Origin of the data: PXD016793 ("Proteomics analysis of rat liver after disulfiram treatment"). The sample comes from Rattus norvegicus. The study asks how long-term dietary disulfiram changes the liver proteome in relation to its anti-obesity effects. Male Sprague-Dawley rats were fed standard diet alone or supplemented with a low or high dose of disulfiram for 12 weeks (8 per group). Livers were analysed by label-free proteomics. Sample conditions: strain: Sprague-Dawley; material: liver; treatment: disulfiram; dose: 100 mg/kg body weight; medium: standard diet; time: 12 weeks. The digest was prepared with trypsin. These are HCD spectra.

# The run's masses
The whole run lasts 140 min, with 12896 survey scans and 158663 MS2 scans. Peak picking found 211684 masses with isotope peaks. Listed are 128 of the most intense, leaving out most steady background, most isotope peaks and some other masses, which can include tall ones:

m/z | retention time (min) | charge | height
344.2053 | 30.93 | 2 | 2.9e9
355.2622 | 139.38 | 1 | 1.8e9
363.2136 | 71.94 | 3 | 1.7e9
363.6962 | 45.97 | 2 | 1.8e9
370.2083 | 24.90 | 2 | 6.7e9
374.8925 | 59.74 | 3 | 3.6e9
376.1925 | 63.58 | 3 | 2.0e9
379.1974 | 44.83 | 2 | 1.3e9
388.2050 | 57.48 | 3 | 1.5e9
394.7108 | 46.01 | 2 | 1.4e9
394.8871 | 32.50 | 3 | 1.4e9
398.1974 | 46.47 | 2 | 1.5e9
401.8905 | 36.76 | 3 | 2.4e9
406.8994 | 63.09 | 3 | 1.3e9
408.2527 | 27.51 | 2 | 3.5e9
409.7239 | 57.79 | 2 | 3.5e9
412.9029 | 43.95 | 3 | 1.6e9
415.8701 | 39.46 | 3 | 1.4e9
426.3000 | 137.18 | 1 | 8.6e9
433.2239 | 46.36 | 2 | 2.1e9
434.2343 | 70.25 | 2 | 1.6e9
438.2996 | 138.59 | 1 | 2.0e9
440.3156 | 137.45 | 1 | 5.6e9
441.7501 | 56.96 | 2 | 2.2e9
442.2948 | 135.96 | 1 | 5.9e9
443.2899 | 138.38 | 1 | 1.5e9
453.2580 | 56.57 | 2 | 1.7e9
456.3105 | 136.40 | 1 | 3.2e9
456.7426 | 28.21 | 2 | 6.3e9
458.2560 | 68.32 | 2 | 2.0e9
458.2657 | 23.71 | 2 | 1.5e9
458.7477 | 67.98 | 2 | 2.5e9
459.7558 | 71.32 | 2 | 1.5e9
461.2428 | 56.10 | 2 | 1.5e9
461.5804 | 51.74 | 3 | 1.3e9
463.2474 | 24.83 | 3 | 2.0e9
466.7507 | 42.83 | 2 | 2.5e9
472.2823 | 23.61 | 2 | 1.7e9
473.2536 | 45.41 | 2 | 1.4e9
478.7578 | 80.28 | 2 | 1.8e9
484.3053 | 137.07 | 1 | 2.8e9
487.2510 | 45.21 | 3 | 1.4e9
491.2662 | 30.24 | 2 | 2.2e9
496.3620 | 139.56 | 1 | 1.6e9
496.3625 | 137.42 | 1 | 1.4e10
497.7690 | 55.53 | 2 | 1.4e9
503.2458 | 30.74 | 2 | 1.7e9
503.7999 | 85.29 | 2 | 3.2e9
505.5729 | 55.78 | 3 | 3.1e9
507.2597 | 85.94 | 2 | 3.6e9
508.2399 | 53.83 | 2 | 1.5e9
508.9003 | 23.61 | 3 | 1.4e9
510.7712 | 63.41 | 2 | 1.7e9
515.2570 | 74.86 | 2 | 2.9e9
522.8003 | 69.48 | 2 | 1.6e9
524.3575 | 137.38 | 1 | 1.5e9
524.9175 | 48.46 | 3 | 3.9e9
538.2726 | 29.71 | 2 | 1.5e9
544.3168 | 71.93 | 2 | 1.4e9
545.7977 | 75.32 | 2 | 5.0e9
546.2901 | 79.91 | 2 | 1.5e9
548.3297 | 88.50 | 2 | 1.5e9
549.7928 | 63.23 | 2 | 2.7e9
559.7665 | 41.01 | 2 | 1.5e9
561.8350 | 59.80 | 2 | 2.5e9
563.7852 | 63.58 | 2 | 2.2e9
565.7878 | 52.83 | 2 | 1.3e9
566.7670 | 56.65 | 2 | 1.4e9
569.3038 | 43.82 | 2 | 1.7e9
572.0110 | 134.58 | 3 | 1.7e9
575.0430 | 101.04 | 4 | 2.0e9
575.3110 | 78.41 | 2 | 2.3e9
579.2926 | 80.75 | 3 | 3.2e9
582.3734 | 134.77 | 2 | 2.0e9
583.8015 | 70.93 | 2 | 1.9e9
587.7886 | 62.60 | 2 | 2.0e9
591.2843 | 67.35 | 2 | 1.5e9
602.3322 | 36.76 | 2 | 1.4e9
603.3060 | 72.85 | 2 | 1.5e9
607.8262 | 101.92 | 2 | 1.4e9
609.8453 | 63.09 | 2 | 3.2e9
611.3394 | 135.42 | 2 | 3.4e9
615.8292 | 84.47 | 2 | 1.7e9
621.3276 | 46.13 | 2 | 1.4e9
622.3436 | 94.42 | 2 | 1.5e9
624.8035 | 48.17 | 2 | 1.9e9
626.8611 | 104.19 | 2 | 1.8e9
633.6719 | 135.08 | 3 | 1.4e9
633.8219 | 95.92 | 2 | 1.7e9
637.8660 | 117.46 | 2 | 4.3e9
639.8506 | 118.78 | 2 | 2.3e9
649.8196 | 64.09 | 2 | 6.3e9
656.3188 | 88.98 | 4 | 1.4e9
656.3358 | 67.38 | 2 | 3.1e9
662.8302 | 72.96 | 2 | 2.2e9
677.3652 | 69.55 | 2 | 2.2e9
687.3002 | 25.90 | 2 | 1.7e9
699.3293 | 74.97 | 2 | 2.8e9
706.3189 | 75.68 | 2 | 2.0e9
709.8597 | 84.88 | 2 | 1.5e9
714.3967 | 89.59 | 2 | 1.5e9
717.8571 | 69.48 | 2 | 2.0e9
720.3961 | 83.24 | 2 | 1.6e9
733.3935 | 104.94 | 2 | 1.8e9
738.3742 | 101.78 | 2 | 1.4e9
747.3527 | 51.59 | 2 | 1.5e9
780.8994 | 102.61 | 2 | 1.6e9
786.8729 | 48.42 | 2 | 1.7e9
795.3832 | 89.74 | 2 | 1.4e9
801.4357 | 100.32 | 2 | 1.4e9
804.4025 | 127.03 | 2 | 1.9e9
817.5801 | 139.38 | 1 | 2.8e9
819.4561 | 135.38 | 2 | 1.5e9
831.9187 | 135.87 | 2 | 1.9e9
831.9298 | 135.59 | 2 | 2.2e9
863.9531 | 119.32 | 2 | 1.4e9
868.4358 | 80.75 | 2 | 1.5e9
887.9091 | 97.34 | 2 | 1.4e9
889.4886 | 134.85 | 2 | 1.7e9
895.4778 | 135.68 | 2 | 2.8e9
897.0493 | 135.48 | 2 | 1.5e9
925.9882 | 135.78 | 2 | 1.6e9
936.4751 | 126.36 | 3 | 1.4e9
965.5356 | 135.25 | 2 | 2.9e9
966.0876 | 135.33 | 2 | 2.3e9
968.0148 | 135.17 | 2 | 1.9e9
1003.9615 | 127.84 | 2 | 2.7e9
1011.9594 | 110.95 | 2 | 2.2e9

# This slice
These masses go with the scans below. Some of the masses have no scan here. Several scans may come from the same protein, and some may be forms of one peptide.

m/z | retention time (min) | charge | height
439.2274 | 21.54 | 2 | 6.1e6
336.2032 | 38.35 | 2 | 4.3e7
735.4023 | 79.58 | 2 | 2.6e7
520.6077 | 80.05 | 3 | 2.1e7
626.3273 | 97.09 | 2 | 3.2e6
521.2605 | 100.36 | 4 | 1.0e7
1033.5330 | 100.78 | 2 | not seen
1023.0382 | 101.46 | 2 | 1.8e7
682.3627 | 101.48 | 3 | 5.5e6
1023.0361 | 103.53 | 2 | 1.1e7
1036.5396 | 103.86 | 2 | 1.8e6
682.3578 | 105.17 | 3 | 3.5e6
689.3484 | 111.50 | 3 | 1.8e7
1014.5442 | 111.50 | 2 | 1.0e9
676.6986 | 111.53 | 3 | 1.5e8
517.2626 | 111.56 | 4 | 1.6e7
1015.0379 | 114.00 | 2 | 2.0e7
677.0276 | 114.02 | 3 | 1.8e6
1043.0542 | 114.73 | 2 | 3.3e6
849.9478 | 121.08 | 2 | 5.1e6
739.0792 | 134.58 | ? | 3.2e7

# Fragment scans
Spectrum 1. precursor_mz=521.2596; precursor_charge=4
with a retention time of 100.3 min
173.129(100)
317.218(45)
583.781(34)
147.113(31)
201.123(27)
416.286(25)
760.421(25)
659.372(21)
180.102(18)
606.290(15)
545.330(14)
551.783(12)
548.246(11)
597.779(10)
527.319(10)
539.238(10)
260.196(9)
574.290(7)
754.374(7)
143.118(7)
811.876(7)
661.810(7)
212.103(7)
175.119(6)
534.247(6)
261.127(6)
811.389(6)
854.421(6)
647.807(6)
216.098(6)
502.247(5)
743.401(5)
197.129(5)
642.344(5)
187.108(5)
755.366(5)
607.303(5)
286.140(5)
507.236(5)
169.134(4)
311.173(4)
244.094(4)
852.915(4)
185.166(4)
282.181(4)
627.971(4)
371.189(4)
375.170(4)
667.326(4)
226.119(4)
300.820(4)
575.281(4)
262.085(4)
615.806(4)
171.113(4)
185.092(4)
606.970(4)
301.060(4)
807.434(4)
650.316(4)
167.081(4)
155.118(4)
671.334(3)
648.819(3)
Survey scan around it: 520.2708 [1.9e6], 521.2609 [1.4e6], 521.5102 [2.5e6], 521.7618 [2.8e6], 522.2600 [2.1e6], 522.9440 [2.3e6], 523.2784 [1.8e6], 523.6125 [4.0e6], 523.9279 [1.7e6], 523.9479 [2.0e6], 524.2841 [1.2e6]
Matches: unidentified

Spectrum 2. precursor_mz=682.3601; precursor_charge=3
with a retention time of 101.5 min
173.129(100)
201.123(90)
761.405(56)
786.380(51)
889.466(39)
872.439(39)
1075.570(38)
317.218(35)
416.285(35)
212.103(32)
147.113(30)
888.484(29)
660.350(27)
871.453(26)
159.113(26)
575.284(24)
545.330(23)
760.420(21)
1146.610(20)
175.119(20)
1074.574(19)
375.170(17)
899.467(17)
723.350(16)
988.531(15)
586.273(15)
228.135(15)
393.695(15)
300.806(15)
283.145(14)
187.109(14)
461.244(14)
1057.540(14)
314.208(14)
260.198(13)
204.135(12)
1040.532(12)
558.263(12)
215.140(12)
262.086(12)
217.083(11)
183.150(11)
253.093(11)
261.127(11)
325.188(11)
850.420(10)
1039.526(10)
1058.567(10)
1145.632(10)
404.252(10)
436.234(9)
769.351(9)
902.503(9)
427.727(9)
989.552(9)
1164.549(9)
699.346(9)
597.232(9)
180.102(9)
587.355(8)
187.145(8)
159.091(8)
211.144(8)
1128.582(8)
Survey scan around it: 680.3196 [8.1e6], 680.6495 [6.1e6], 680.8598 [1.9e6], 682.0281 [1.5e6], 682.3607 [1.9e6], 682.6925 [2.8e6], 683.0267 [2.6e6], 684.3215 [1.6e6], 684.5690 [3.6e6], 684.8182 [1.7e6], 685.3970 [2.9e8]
Matches:
1) TVLM[Oxidation]NPNIASVQTN[Deamidated]EVGLK, firm, 99%
Source protein: Carbamoyl-phosphate synthase [ammonia], mitochondrial (Cps1, P07756)
Annotation: 147.113 -> y1, 159.113 -> y3^2+, 173.129 -> a2, 187.109 -> internal SV, 201.123 -> b2, 212.103 -> internal NP, 217.083 -> internal TN[Deamidated], 228.135 -> internal NI, 260.198 -> y2, 261.127 -> internal LM[Oxidation], 262.086 -> internal M[Oxidation]N, 314.208 -> b3, 317.218 -> y3, 325.188 -> internal PNI, 375.170 -> internal LM[Oxidation]N, 416.285 -> y4, 436.234 -> y8-H2O^2+, 461.244 -> b4, 545.330 -> y5, 558.263 -> b5-NH3, 575.284 -> b5, 660.350 -> y6, 761.405 -> y7, 769.351 -> b7-NH3, 786.380 -> b7, 871.453 -> y8-H2O, 872.439 -> y8-NH3, 889.466 -> y8, 899.467 -> b8, 988.531 -> y9, 1039.526 -> b10-H2O, 1040.532 -> b10-H2O M+1, 1057.540 -> b10, 1075.570 -> y10, 1128.582 -> y11-H2O, 1146.610 -> y11

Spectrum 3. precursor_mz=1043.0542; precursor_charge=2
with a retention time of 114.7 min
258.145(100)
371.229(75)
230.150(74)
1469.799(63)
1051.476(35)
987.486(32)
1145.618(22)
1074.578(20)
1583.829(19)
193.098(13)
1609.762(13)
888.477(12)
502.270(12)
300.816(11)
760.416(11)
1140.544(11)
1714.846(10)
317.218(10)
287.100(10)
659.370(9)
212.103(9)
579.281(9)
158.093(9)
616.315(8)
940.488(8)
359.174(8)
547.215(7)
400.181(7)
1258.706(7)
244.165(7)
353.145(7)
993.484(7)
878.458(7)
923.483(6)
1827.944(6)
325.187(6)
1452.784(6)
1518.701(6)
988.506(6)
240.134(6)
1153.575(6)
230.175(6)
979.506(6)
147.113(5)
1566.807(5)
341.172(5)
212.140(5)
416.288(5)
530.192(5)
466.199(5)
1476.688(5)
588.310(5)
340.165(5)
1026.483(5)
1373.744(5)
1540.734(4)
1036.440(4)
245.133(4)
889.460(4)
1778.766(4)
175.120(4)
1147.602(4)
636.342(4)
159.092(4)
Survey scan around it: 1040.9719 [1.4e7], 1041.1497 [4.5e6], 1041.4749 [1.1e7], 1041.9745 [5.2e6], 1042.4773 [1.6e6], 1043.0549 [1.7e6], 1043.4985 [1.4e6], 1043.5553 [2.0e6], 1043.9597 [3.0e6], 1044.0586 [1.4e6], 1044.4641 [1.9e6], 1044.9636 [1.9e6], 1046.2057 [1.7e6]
Against scan 2, the neutral mass is about 40.04 Da heavier. Recurring here: that scan's y1, y3 and y4.
Matches:
1) [Carbamidomethyl]-TVLMNPNIASVQTNEVGLK, fair, 70%
Source protein: Carbamoyl-phosphate synthase [ammonia], mitochondrial (Cps1, P07756), if the peptide is right
Annotation: 147.113 -> y1, 212.103 -> internal NP, 230.150 -> a2, 240.134 -> b2-H2O, 245.133 -> internal LM, 258.145 -> b2, 317.218 -> y3, 325.187 -> internal PNI, 359.174 -> internal LMN, 371.229 -> b3, 400.181 -> internal NEVG, 416.288 -> y4, 502.270 -> b4, 616.315 -> b5, 659.370 -> y6, 760.416 -> y7, 888.477 -> y8, 940.488 -> b8, 1074.578 -> y10, 1145.618 -> y11, 1258.706 -> y12, 1452.784 -> y14-NH3, 1469.799 -> y14, 1566.807 -> y15-NH3, 1583.829 -> y15, 1827.944 -> y17

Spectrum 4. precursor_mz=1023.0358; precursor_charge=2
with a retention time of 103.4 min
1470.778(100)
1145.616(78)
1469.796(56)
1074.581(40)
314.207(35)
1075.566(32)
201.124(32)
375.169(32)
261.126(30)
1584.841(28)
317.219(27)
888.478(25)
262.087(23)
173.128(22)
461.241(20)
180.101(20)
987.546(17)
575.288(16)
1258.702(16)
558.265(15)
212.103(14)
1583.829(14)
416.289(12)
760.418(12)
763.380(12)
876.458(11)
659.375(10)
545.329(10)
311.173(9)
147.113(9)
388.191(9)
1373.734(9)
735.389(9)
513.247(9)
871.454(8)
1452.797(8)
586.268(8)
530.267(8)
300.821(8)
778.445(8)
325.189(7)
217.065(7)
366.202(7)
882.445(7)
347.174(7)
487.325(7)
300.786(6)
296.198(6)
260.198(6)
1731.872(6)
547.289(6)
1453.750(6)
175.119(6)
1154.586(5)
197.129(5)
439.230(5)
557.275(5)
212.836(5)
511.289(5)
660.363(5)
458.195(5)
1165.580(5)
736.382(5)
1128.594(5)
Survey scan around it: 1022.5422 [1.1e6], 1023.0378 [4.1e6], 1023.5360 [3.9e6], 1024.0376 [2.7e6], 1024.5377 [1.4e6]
Same neutral mass as scan 2, in a different charge state, but 2 min later. A modification may sit on another residue here, which would move the fragments between the two sites. Recurring here: scan 2's b3, b4, b5, y1, y2, y3, y4 and y5.
Matches:
1) TVLM[Oxidation]NPN[Deamidated]IASVQTNEVGLK, firm, 98%
Source protein: Carbamoyl-phosphate synthase [ammonia], mitochondrial (Cps1, P07756)
Annotation: 147.113 -> y1, 173.128 -> a2, 201.124 -> b2, 212.103 -> internal NP, 260.198 -> y2, 261.126 -> internal LM[Oxidation], 262.087 -> internal M[Oxidation]N, 296.198 -> b3-H2O, 314.207 -> b3, 317.219 -> y3, 375.169 -> internal LM[Oxidation]N, 416.289 -> y4, 461.241 -> b4, 511.289 -> b5-CH4SO, 545.329 -> y5, 547.289 -> a5, 557.275 -> b5-H2O, 558.265 -> b5-NH3, 575.288 -> b5, 659.375 -> y6, 760.418 -> y7, 871.454 -> y8-NH3, 882.445 -> b8-H2O, 888.478 -> y8, 987.546 -> y9, 1074.581 -> y10, 1128.594 -> y11-NH3, 1145.616 -> y11, 1258.702 -> y12, 1373.734 -> y13, 1452.797 -> y14-H2O, 1453.750 -> y14-NH3, 1470.778 -> y14, 1584.841 -> y15, 1731.872 -> y16

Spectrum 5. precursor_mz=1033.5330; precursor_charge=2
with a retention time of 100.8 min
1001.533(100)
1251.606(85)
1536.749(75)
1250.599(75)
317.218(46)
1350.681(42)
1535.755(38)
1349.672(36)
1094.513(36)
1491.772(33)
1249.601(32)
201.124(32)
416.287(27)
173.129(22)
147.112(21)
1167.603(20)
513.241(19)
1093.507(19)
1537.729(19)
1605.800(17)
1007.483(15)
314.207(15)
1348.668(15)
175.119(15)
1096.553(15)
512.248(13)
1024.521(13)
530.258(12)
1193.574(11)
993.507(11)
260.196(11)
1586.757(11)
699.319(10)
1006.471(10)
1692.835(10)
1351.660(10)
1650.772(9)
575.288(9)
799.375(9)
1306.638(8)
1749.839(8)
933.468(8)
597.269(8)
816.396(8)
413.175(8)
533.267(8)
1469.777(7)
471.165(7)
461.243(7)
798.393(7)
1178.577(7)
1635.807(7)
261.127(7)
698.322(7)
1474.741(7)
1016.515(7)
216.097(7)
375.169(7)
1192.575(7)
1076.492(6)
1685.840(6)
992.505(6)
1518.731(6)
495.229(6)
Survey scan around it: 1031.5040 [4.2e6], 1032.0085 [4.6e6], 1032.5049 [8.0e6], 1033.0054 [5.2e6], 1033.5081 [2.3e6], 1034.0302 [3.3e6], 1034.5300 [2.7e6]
Matches: none found

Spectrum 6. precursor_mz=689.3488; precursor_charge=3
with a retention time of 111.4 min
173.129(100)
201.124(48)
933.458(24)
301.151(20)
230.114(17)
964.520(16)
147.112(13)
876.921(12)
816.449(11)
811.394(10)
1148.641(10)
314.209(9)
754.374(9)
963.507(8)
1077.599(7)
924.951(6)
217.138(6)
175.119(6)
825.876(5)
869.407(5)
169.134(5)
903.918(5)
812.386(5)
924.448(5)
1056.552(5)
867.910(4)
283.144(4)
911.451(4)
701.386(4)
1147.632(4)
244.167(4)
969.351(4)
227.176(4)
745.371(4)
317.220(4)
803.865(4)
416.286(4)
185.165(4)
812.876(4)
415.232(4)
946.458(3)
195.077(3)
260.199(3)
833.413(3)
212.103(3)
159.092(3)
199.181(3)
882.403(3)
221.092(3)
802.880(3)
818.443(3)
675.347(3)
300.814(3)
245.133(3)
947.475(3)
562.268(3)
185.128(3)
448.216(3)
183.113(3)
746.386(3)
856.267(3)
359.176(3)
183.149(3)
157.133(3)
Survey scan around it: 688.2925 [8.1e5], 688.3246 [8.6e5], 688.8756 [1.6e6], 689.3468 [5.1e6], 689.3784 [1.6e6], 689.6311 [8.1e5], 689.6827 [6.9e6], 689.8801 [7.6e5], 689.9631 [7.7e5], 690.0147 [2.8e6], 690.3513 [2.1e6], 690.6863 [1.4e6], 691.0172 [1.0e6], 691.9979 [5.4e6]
Matches:
1) TVLMNPNIASVQTNEVGLK with a calcium ion in place of two protons (+37.947 Da); the site is not settled, tentative, 40%
Source protein: Carbamoyl-phosphate synthase [ammonia], mitochondrial (Cps1, P07756), if the peptide is right
Annotation: 147.112 -> y1, 157.133 -> internal IA-CO, 173.129 -> a2, 183.113 -> b2-H2O, 185.128 -> internal IA, 201.124 -> b2, 212.103 -> internal NP, 217.138 -> internal LM-CO, 230.114 -> internal QT, 245.133 -> internal LM, 260.199 -> y2, 314.209 -> b3, 317.220 -> y3, 359.176 -> internal LMN, 416.286 -> y4, 745.371 -> y14-H2O^2+, 754.374 -> y14^2+, 802.880 -> y15-NH3^2+, 811.394 -> y15^2+, 867.910 -> y16-H2O^2+, 876.921 -> y16^2+, 924.448 -> y17-H2O^2+, 924.951 -> y17-NH3^2+, 933.458 -> y17^2+

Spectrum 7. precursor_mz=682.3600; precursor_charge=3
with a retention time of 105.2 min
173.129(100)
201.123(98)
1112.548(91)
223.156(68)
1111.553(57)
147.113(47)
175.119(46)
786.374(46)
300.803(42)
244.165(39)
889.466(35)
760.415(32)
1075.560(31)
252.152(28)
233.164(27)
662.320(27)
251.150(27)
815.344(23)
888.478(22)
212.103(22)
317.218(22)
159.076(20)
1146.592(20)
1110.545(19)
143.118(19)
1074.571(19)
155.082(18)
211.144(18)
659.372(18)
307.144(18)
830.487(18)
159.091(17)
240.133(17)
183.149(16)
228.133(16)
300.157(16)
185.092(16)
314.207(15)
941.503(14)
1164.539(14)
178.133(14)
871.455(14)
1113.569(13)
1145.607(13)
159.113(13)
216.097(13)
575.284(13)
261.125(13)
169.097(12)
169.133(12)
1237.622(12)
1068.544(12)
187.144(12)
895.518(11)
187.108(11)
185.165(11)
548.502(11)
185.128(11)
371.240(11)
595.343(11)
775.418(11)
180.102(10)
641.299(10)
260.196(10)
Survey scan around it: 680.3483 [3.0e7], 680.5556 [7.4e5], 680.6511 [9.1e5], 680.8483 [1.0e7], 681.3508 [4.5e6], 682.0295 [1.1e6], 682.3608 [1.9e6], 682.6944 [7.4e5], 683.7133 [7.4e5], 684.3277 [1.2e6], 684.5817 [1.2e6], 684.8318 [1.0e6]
Same precursor as scan 2, but 4 min later. A modification may sit on another residue here, which would move the fragments between the two sites. The peaks in common include that scan's b7, y1, y2, y3, y3^2+, y8, y10 and y11.
Matches:
1) TVLM[Oxidation]NPNIASVQ[Deamidated]TNEVGLK, fair, 70%
2) TVLM[Oxidation]NPNIASVQTNEVGLK picked at isotope +1, speculative, 15%
3) TVLM[Oxidation]NPN[Deamidated]IASVQTNEVGLK, speculative, 10%
Source protein: Carbamoyl-phosphate synthase [ammonia], mitochondrial (Cps1, P07756)
Annotation for the leading candidate: 147.113 -> y1, 159.113 -> y3^2+, 173.129 -> a2, 201.123 -> b2, 260.196 -> y2, 314.207 -> b3, 317.218 -> y3, 575.284 -> b5, 659.372 -> y6, 760.415 -> y7, 786.374 -> b7, 871.455 -> y8-H2O, 889.466 -> y8, 1075.560 -> y10, 1146.592 -> y11

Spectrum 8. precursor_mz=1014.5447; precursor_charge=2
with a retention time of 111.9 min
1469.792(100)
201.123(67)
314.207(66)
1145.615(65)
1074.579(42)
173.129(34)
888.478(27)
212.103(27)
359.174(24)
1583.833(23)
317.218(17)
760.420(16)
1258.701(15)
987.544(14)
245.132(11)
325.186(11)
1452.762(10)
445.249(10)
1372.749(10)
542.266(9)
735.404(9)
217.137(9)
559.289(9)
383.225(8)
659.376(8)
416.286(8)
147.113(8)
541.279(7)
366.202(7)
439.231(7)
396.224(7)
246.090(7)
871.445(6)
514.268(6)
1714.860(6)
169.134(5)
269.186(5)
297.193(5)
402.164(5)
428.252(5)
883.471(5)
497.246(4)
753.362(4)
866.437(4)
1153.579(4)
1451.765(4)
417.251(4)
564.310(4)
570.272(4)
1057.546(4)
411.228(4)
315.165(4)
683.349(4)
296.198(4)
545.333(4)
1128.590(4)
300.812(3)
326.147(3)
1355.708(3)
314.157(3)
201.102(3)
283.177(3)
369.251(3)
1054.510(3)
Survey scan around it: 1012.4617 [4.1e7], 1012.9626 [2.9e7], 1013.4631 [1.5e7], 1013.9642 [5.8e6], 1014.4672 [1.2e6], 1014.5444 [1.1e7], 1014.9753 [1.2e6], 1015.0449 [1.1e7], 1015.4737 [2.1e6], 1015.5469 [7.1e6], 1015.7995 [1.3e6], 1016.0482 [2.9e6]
Relative to scan 4, this peptide measures about 16.98 Da lighter. Recurring here: that scan's y5, y6, y7, y8, y9, y10, y11 and y12. Moved by the same mass: scan 4's y16 to 1714.860.
Matches:
1) TVLMNPNIASVQTNEVGLK, firm, 99%
Source protein: Carbamoyl-phosphate synthase [ammonia], mitochondrial (Cps1, P07756)
Annotation: 147.113 -> y1, 173.129 -> a2, 201.123 -> b2, 212.103 -> internal NP, 217.137 -> internal LM-CO, 245.132 -> internal LM, 246.090 -> internal MN, 296.198 -> b3-H2O, 314.207 -> b3, 315.165 -> internal SVQ, 317.218 -> y3, 325.186 -> internal PNI, 326.147 -> internal NPN, 359.174 -> internal LMN, 396.224 -> internal PNIA, 416.286 -> y4, 417.251 -> a4, 439.231 -> internal NPNI, 445.249 -> b4, 541.279 -> b5-H2O, 542.266 -> b5-NH3, 545.333 -> y5, 559.289 -> b5, 564.310 -> y11-H2O^2+, 659.376 -> y6, 735.404 -> y14^2+, 753.362 -> b7-NH3, 760.420 -> y7, 866.437 -> b8-NH3, 871.445 -> y8-NH3, 883.471 -> b8, 888.478 -> y8, 987.544 -> y9, 1057.546 -> y10-NH3, 1074.579 -> y10, 1128.590 -> y11-NH3, 1145.615 -> y11, 1258.701 -> y12, 1355.708 -> y13-NH3, 1372.749 -> y13, 1452.762 -> y14-NH3, 1469.792 -> y14, 1583.833 -> y15, 1714.860 -> y16

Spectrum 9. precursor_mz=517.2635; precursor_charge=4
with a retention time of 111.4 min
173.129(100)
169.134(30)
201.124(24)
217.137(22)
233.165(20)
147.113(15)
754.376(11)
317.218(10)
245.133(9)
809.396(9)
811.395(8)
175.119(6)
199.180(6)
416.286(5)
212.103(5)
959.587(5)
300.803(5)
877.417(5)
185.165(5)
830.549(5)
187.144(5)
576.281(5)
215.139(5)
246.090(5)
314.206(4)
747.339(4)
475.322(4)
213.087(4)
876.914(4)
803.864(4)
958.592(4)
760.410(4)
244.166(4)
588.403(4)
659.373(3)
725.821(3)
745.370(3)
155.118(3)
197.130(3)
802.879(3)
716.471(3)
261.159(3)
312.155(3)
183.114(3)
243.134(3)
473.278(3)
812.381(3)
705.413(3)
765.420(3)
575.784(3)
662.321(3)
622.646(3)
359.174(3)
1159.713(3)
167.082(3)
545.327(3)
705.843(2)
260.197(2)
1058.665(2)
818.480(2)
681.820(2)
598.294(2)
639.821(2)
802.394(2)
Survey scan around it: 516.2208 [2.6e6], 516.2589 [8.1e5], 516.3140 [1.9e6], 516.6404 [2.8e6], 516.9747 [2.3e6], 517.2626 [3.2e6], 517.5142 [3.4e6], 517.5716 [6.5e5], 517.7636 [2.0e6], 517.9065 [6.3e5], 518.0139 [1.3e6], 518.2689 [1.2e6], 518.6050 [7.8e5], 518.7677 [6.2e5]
Matches: no confident match

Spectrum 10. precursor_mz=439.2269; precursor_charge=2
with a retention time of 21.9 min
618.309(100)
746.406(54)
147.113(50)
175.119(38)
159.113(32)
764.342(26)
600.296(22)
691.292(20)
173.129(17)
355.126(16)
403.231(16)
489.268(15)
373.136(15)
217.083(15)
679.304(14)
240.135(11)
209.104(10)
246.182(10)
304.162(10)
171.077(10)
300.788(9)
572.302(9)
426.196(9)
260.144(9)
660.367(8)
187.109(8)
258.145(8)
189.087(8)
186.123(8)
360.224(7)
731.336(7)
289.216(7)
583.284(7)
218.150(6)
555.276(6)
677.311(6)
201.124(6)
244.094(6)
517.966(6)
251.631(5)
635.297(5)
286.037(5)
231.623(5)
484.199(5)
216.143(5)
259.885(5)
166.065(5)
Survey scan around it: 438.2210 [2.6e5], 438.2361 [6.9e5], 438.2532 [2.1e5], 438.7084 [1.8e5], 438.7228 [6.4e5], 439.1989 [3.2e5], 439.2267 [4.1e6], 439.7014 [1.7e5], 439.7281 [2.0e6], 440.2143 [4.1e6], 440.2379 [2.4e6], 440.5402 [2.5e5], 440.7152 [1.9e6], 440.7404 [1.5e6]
Matches:
1) MKEENVK, firm, 99%
Source protein: Carbamoyl-phosphate synthase [ammonia], mitochondrial (Cps1, P07756)
Annotation: 147.113 -> y1, 240.135 -> internal KE-H2O, 244.094 -> internal EN, 246.182 -> y2, 258.145 -> internal KE, 260.144 -> b2, 355.126 -> internal EEN-H2O, 360.224 -> y3, 373.136 -> internal EEN, 489.268 -> y4, 600.296 -> y5-H2O, 618.309 -> y5, 731.336 -> b6, 746.406 -> y6

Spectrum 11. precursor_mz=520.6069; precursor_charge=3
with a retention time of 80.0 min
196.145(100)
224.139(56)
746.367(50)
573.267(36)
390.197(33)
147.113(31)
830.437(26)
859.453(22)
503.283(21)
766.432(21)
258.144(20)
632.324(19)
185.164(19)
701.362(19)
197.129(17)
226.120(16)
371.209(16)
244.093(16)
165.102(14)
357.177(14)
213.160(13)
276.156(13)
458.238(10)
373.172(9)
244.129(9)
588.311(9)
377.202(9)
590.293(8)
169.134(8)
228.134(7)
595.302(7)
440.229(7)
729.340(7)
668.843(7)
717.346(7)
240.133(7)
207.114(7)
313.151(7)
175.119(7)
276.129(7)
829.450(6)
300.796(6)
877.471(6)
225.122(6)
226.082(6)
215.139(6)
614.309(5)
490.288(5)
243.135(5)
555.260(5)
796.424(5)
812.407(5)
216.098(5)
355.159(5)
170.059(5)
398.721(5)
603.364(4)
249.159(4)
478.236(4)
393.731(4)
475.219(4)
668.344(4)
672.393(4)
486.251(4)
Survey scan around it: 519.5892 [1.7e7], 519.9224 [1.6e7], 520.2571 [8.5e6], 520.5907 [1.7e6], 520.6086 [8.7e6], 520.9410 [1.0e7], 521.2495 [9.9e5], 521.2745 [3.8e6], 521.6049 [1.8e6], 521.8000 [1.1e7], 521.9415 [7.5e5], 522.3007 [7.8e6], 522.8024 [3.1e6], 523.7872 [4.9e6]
Matches: unassigned

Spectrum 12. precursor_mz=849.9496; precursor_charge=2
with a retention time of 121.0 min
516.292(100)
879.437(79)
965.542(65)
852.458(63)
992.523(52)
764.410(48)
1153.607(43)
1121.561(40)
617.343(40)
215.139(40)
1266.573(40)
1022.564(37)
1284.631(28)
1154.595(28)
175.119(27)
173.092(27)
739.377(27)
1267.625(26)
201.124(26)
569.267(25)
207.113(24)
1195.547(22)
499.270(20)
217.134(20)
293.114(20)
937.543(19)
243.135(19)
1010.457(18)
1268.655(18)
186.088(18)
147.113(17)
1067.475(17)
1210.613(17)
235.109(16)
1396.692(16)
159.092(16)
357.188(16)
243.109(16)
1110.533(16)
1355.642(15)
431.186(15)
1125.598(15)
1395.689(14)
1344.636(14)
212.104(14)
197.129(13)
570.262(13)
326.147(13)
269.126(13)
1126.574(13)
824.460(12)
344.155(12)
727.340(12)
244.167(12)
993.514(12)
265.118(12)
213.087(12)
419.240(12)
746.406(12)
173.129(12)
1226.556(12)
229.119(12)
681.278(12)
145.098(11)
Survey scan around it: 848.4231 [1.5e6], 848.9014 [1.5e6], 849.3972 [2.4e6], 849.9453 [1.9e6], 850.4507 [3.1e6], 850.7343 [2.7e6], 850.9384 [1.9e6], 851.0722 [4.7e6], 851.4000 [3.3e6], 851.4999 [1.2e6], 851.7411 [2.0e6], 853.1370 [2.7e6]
Matches:
1) AERPDGLILGMGGQTAL, firm, 99%
Source protein: Carbamoyl-phosphate synthase [ammonia], mitochondrial (Cps1, P07756)
Annotation: 173.092 -> a2, 243.109 -> internal GGQ, 344.155 -> internal GGQT, 357.188 -> b3, 569.267 -> b5, 739.377 -> b7, 824.460 -> a8, 852.458 -> b8, 937.543 -> a9, 965.542 -> b9, 1022.564 -> b10, 1153.607 -> b11, 1210.613 -> b12, 1395.689 -> b14, 1396.692 -> b14 M+1

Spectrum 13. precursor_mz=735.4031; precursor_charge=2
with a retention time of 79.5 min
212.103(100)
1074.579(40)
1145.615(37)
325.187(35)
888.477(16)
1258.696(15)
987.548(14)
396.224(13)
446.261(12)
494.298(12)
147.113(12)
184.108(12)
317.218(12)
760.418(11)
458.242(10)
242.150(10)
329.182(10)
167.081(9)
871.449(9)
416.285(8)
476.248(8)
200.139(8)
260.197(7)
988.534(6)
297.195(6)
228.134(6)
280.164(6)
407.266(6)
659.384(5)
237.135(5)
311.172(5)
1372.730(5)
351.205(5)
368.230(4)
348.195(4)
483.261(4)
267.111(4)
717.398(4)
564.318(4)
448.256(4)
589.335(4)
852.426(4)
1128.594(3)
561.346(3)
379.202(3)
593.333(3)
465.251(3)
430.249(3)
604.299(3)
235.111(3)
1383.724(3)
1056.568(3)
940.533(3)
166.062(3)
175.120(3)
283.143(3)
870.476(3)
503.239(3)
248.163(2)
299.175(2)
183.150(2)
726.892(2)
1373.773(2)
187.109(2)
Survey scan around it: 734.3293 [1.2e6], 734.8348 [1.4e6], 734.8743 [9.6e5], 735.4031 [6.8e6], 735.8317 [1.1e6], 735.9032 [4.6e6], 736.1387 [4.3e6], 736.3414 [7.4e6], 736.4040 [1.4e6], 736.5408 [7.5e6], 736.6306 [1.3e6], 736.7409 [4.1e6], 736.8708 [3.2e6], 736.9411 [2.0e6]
Relative to scan 8, the neutral mass is about 558.28 Da lighter. Shared peaks include that scan's y4, y7, y8, y9, y10, y11, y12 and y13. Shifted by that mass: scan 8's b8 to 325.187 (b3 here).
Matches:
1) PNIASVQTNEVGLK, firm, 99%
Source protein: Carbamoyl-phosphate synthase [ammonia], mitochondrial (Cps1, P07756)
Annotation: 147.113 -> y1, 184.108 -> a2, 187.109 -> internal SV, 200.139 -> internal NI-CO, 212.103 -> b2, 228.134 -> internal NI, 260.197 -> y2, 297.195 -> a3, 311.172 -> internal VQT-H2O, 317.218 -> y3, 325.187 -> b3, 329.182 -> internal VQT, 368.230 -> a4, 379.202 -> b4-NH3, 396.224 -> b4, 416.285 -> y4, 483.261 -> b5, 564.318 -> b6-H2O, 726.892 -> p-NH3^2+, 760.418 -> y7, 871.449 -> y8-NH3, 888.477 -> y8, 987.548 -> y9, 1056.568 -> y10-H2O, 1074.579 -> y10, 1128.594 -> y11-NH3, 1145.615 -> y11, 1258.696 -> y12, 1372.730 -> y13

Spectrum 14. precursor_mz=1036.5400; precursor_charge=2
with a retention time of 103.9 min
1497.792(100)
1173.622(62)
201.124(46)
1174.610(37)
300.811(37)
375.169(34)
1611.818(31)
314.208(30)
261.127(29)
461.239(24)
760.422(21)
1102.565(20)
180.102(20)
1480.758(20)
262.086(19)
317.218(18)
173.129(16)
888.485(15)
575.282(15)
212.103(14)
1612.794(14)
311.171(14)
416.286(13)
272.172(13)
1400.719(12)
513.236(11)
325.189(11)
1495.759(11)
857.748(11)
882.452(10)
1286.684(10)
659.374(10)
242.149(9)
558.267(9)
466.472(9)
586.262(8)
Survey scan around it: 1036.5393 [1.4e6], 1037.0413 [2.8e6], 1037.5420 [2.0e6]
Relative to scan 2, the neutral mass is about 27.01 Da heavier. Shared peaks include scan 2's b2, b3, b4, b5, y3 and y4. Shifted by that mass: scan 2's y10 to 1102.565, y11 to 1173.622.
Matches:
1) TVLM[Oxidation]NPNIAS[Formyl]VQTNEVGLK, good, 85%
Source protein: Carbamoyl-phosphate synthase [ammonia], mitochondrial (Cps1, P07756)
Annotation: 173.129 -> a2, 201.124 -> b2, 212.103 -> internal NP, 261.127 -> internal LM[Oxidation], 262.086 -> internal M[Oxidation]N, 314.208 -> b3, 317.218 -> y3, 325.189 -> internal PNI, 375.169 -> internal LM[Oxidation]N, 416.286 -> y4, 461.239 -> b4, 558.267 -> b5-NH3, 575.282 -> b5, 659.374 -> y6, 760.422 -> y7, 882.452 -> b8-NH3, 888.485 -> y8, 1102.565 -> y10, 1173.622 -> y11, 1286.684 -> y12, 1400.719 -> y13, 1480.758 -> y14-NH3, 1497.792 -> y14, 1611.818 -> y15

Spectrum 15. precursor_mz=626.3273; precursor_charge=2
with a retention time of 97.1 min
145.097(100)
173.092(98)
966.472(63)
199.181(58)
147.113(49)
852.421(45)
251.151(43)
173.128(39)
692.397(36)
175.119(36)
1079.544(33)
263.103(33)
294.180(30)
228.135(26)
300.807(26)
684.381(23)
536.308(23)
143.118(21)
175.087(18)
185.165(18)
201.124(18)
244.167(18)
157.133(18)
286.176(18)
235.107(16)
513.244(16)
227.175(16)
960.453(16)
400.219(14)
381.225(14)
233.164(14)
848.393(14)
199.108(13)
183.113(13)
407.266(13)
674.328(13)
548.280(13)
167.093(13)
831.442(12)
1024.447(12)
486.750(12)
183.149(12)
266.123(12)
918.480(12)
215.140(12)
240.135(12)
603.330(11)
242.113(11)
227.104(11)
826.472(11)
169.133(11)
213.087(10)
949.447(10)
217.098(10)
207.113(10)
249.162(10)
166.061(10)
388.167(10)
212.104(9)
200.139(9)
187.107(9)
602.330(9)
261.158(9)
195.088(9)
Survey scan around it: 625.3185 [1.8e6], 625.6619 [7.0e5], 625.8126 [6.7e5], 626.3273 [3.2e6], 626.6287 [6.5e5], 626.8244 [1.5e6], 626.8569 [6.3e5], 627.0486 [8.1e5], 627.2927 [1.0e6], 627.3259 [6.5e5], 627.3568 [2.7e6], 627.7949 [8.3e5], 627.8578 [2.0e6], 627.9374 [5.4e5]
Matches:
1) TALNC[Carbamidomethyl]GVELFK, firm, 99%
Source protein: Carbamoyl-phosphate synthase [ammonia], mitochondrial (Cps1, P07756)
Annotation: 145.097 -> a2, 147.113 -> y1, 173.092 -> b2, 286.176 -> b3, 294.180 -> y2, 388.167 -> internal LNC[Carbamidomethyl], 400.219 -> b4, 407.266 -> y3, 536.308 -> y4, 692.397 -> y6, 852.421 -> y7, 949.447 -> y8-NH3, 966.472 -> y8, 1079.544 -> y9

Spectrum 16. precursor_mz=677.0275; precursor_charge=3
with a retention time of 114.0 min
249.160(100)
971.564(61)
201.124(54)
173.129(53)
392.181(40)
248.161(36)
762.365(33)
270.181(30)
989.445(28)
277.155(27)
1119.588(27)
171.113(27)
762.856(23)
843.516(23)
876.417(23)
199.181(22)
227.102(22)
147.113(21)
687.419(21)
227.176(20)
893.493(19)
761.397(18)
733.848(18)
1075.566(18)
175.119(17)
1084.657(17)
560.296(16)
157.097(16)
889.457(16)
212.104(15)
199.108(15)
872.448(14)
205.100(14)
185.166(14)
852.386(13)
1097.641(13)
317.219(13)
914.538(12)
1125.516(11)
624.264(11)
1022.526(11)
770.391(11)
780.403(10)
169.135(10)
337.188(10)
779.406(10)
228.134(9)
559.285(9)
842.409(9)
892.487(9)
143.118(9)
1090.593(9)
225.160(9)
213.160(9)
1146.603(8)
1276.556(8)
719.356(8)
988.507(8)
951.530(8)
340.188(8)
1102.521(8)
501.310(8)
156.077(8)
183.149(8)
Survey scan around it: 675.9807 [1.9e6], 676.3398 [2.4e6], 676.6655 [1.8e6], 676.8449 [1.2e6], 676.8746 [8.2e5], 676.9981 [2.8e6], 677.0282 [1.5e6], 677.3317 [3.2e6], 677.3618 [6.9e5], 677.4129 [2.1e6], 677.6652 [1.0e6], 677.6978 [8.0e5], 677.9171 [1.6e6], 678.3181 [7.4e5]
Compared with scan 8, the neutral mass is about 0.99 Da heavier. The peaks in common include scan 8's b2, b5, y1 and y3. Shifted by that mass: that scan's y7 to 761.397, y8 to 889.457, y10 to 1075.566, y11 to 1146.603.
Matches:
1) TVLMNPNIASVQTN[Deamidated]EVGLK, good, 95%
Source protein: Carbamoyl-phosphate synthase [ammonia], mitochondrial (Cps1, P07756)
Annotation: 147.113 -> y1, 173.129 -> a2, 201.124 -> b2, 317.219 -> y3, 559.285 -> b5, 761.397 -> y7, 770.391 -> b7, 872.448 -> y8-NH3, 889.457 -> y8, 1075.566 -> y10, 1146.603 -> y11

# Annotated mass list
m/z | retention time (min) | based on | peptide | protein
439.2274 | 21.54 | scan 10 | MKEENVK | Cps1
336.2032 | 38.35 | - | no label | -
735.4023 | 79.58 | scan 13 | PNIASVQTNEVGLK | Cps1
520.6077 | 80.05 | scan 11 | no label | -
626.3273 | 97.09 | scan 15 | TALNC[Carbamidomethyl]GVELFK | Cps1
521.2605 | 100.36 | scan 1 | no label | -
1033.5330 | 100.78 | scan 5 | no label | -
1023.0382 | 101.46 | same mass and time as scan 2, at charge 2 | TVLM[Oxidation]NPNIASVQTN[Deamidated]EVGLK | Cps1
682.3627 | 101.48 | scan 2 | TVLM[Oxidation]NPNIASVQTN[Deamidated]EVGLK | Cps1
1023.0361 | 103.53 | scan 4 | TVLM[Oxidation]NPN[Deamidated]IASVQTNEVGLK | Cps1
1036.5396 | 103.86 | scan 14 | TVLM[Oxidation]NPNIAS[Formyl]VQTNEVGLK | Cps1
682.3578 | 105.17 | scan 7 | TVLM[Oxidation]NPNIASVQ[Deamidated]TNEVGLK (modification uncertain) | Cps1
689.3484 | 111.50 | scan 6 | TVLMNPNIASVQTNEVGLK plus a calcium ion in place of two protons (+37.947 Da), site not determined (only a guess) | Cps1, if the peptide is right
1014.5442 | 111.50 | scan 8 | TVLMNPNIASVQTNEVGLK | Cps1
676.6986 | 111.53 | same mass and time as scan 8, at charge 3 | TVLMNPNIASVQTNEVGLK | Cps1
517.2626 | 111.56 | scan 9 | no label | -
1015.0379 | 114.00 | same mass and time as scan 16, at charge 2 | TVLMNPNIASVQTN[Deamidated]EVGLK | Cps1
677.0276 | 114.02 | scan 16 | TVLMNPNIASVQTN[Deamidated]EVGLK | Cps1
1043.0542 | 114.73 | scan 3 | [Carbamidomethyl]-TVLMNPNIASVQTNEVGLK (uncertain) | Cps1, if the peptide is right
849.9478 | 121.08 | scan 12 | AERPDGLILGMGGQTAL | Cps1
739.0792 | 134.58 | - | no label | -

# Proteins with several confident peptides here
- Scans 2, 4, 7, 8, 10, 12, 13, 14, 15 and 16: 5 peptides of Carbamoyl-phosphate synthase [ammonia], mitochondrial (Cps1, P07756). These scans cover residues 452-477 and 498-522 of its 1500 residues. Scans 3 and 6 may belong here too.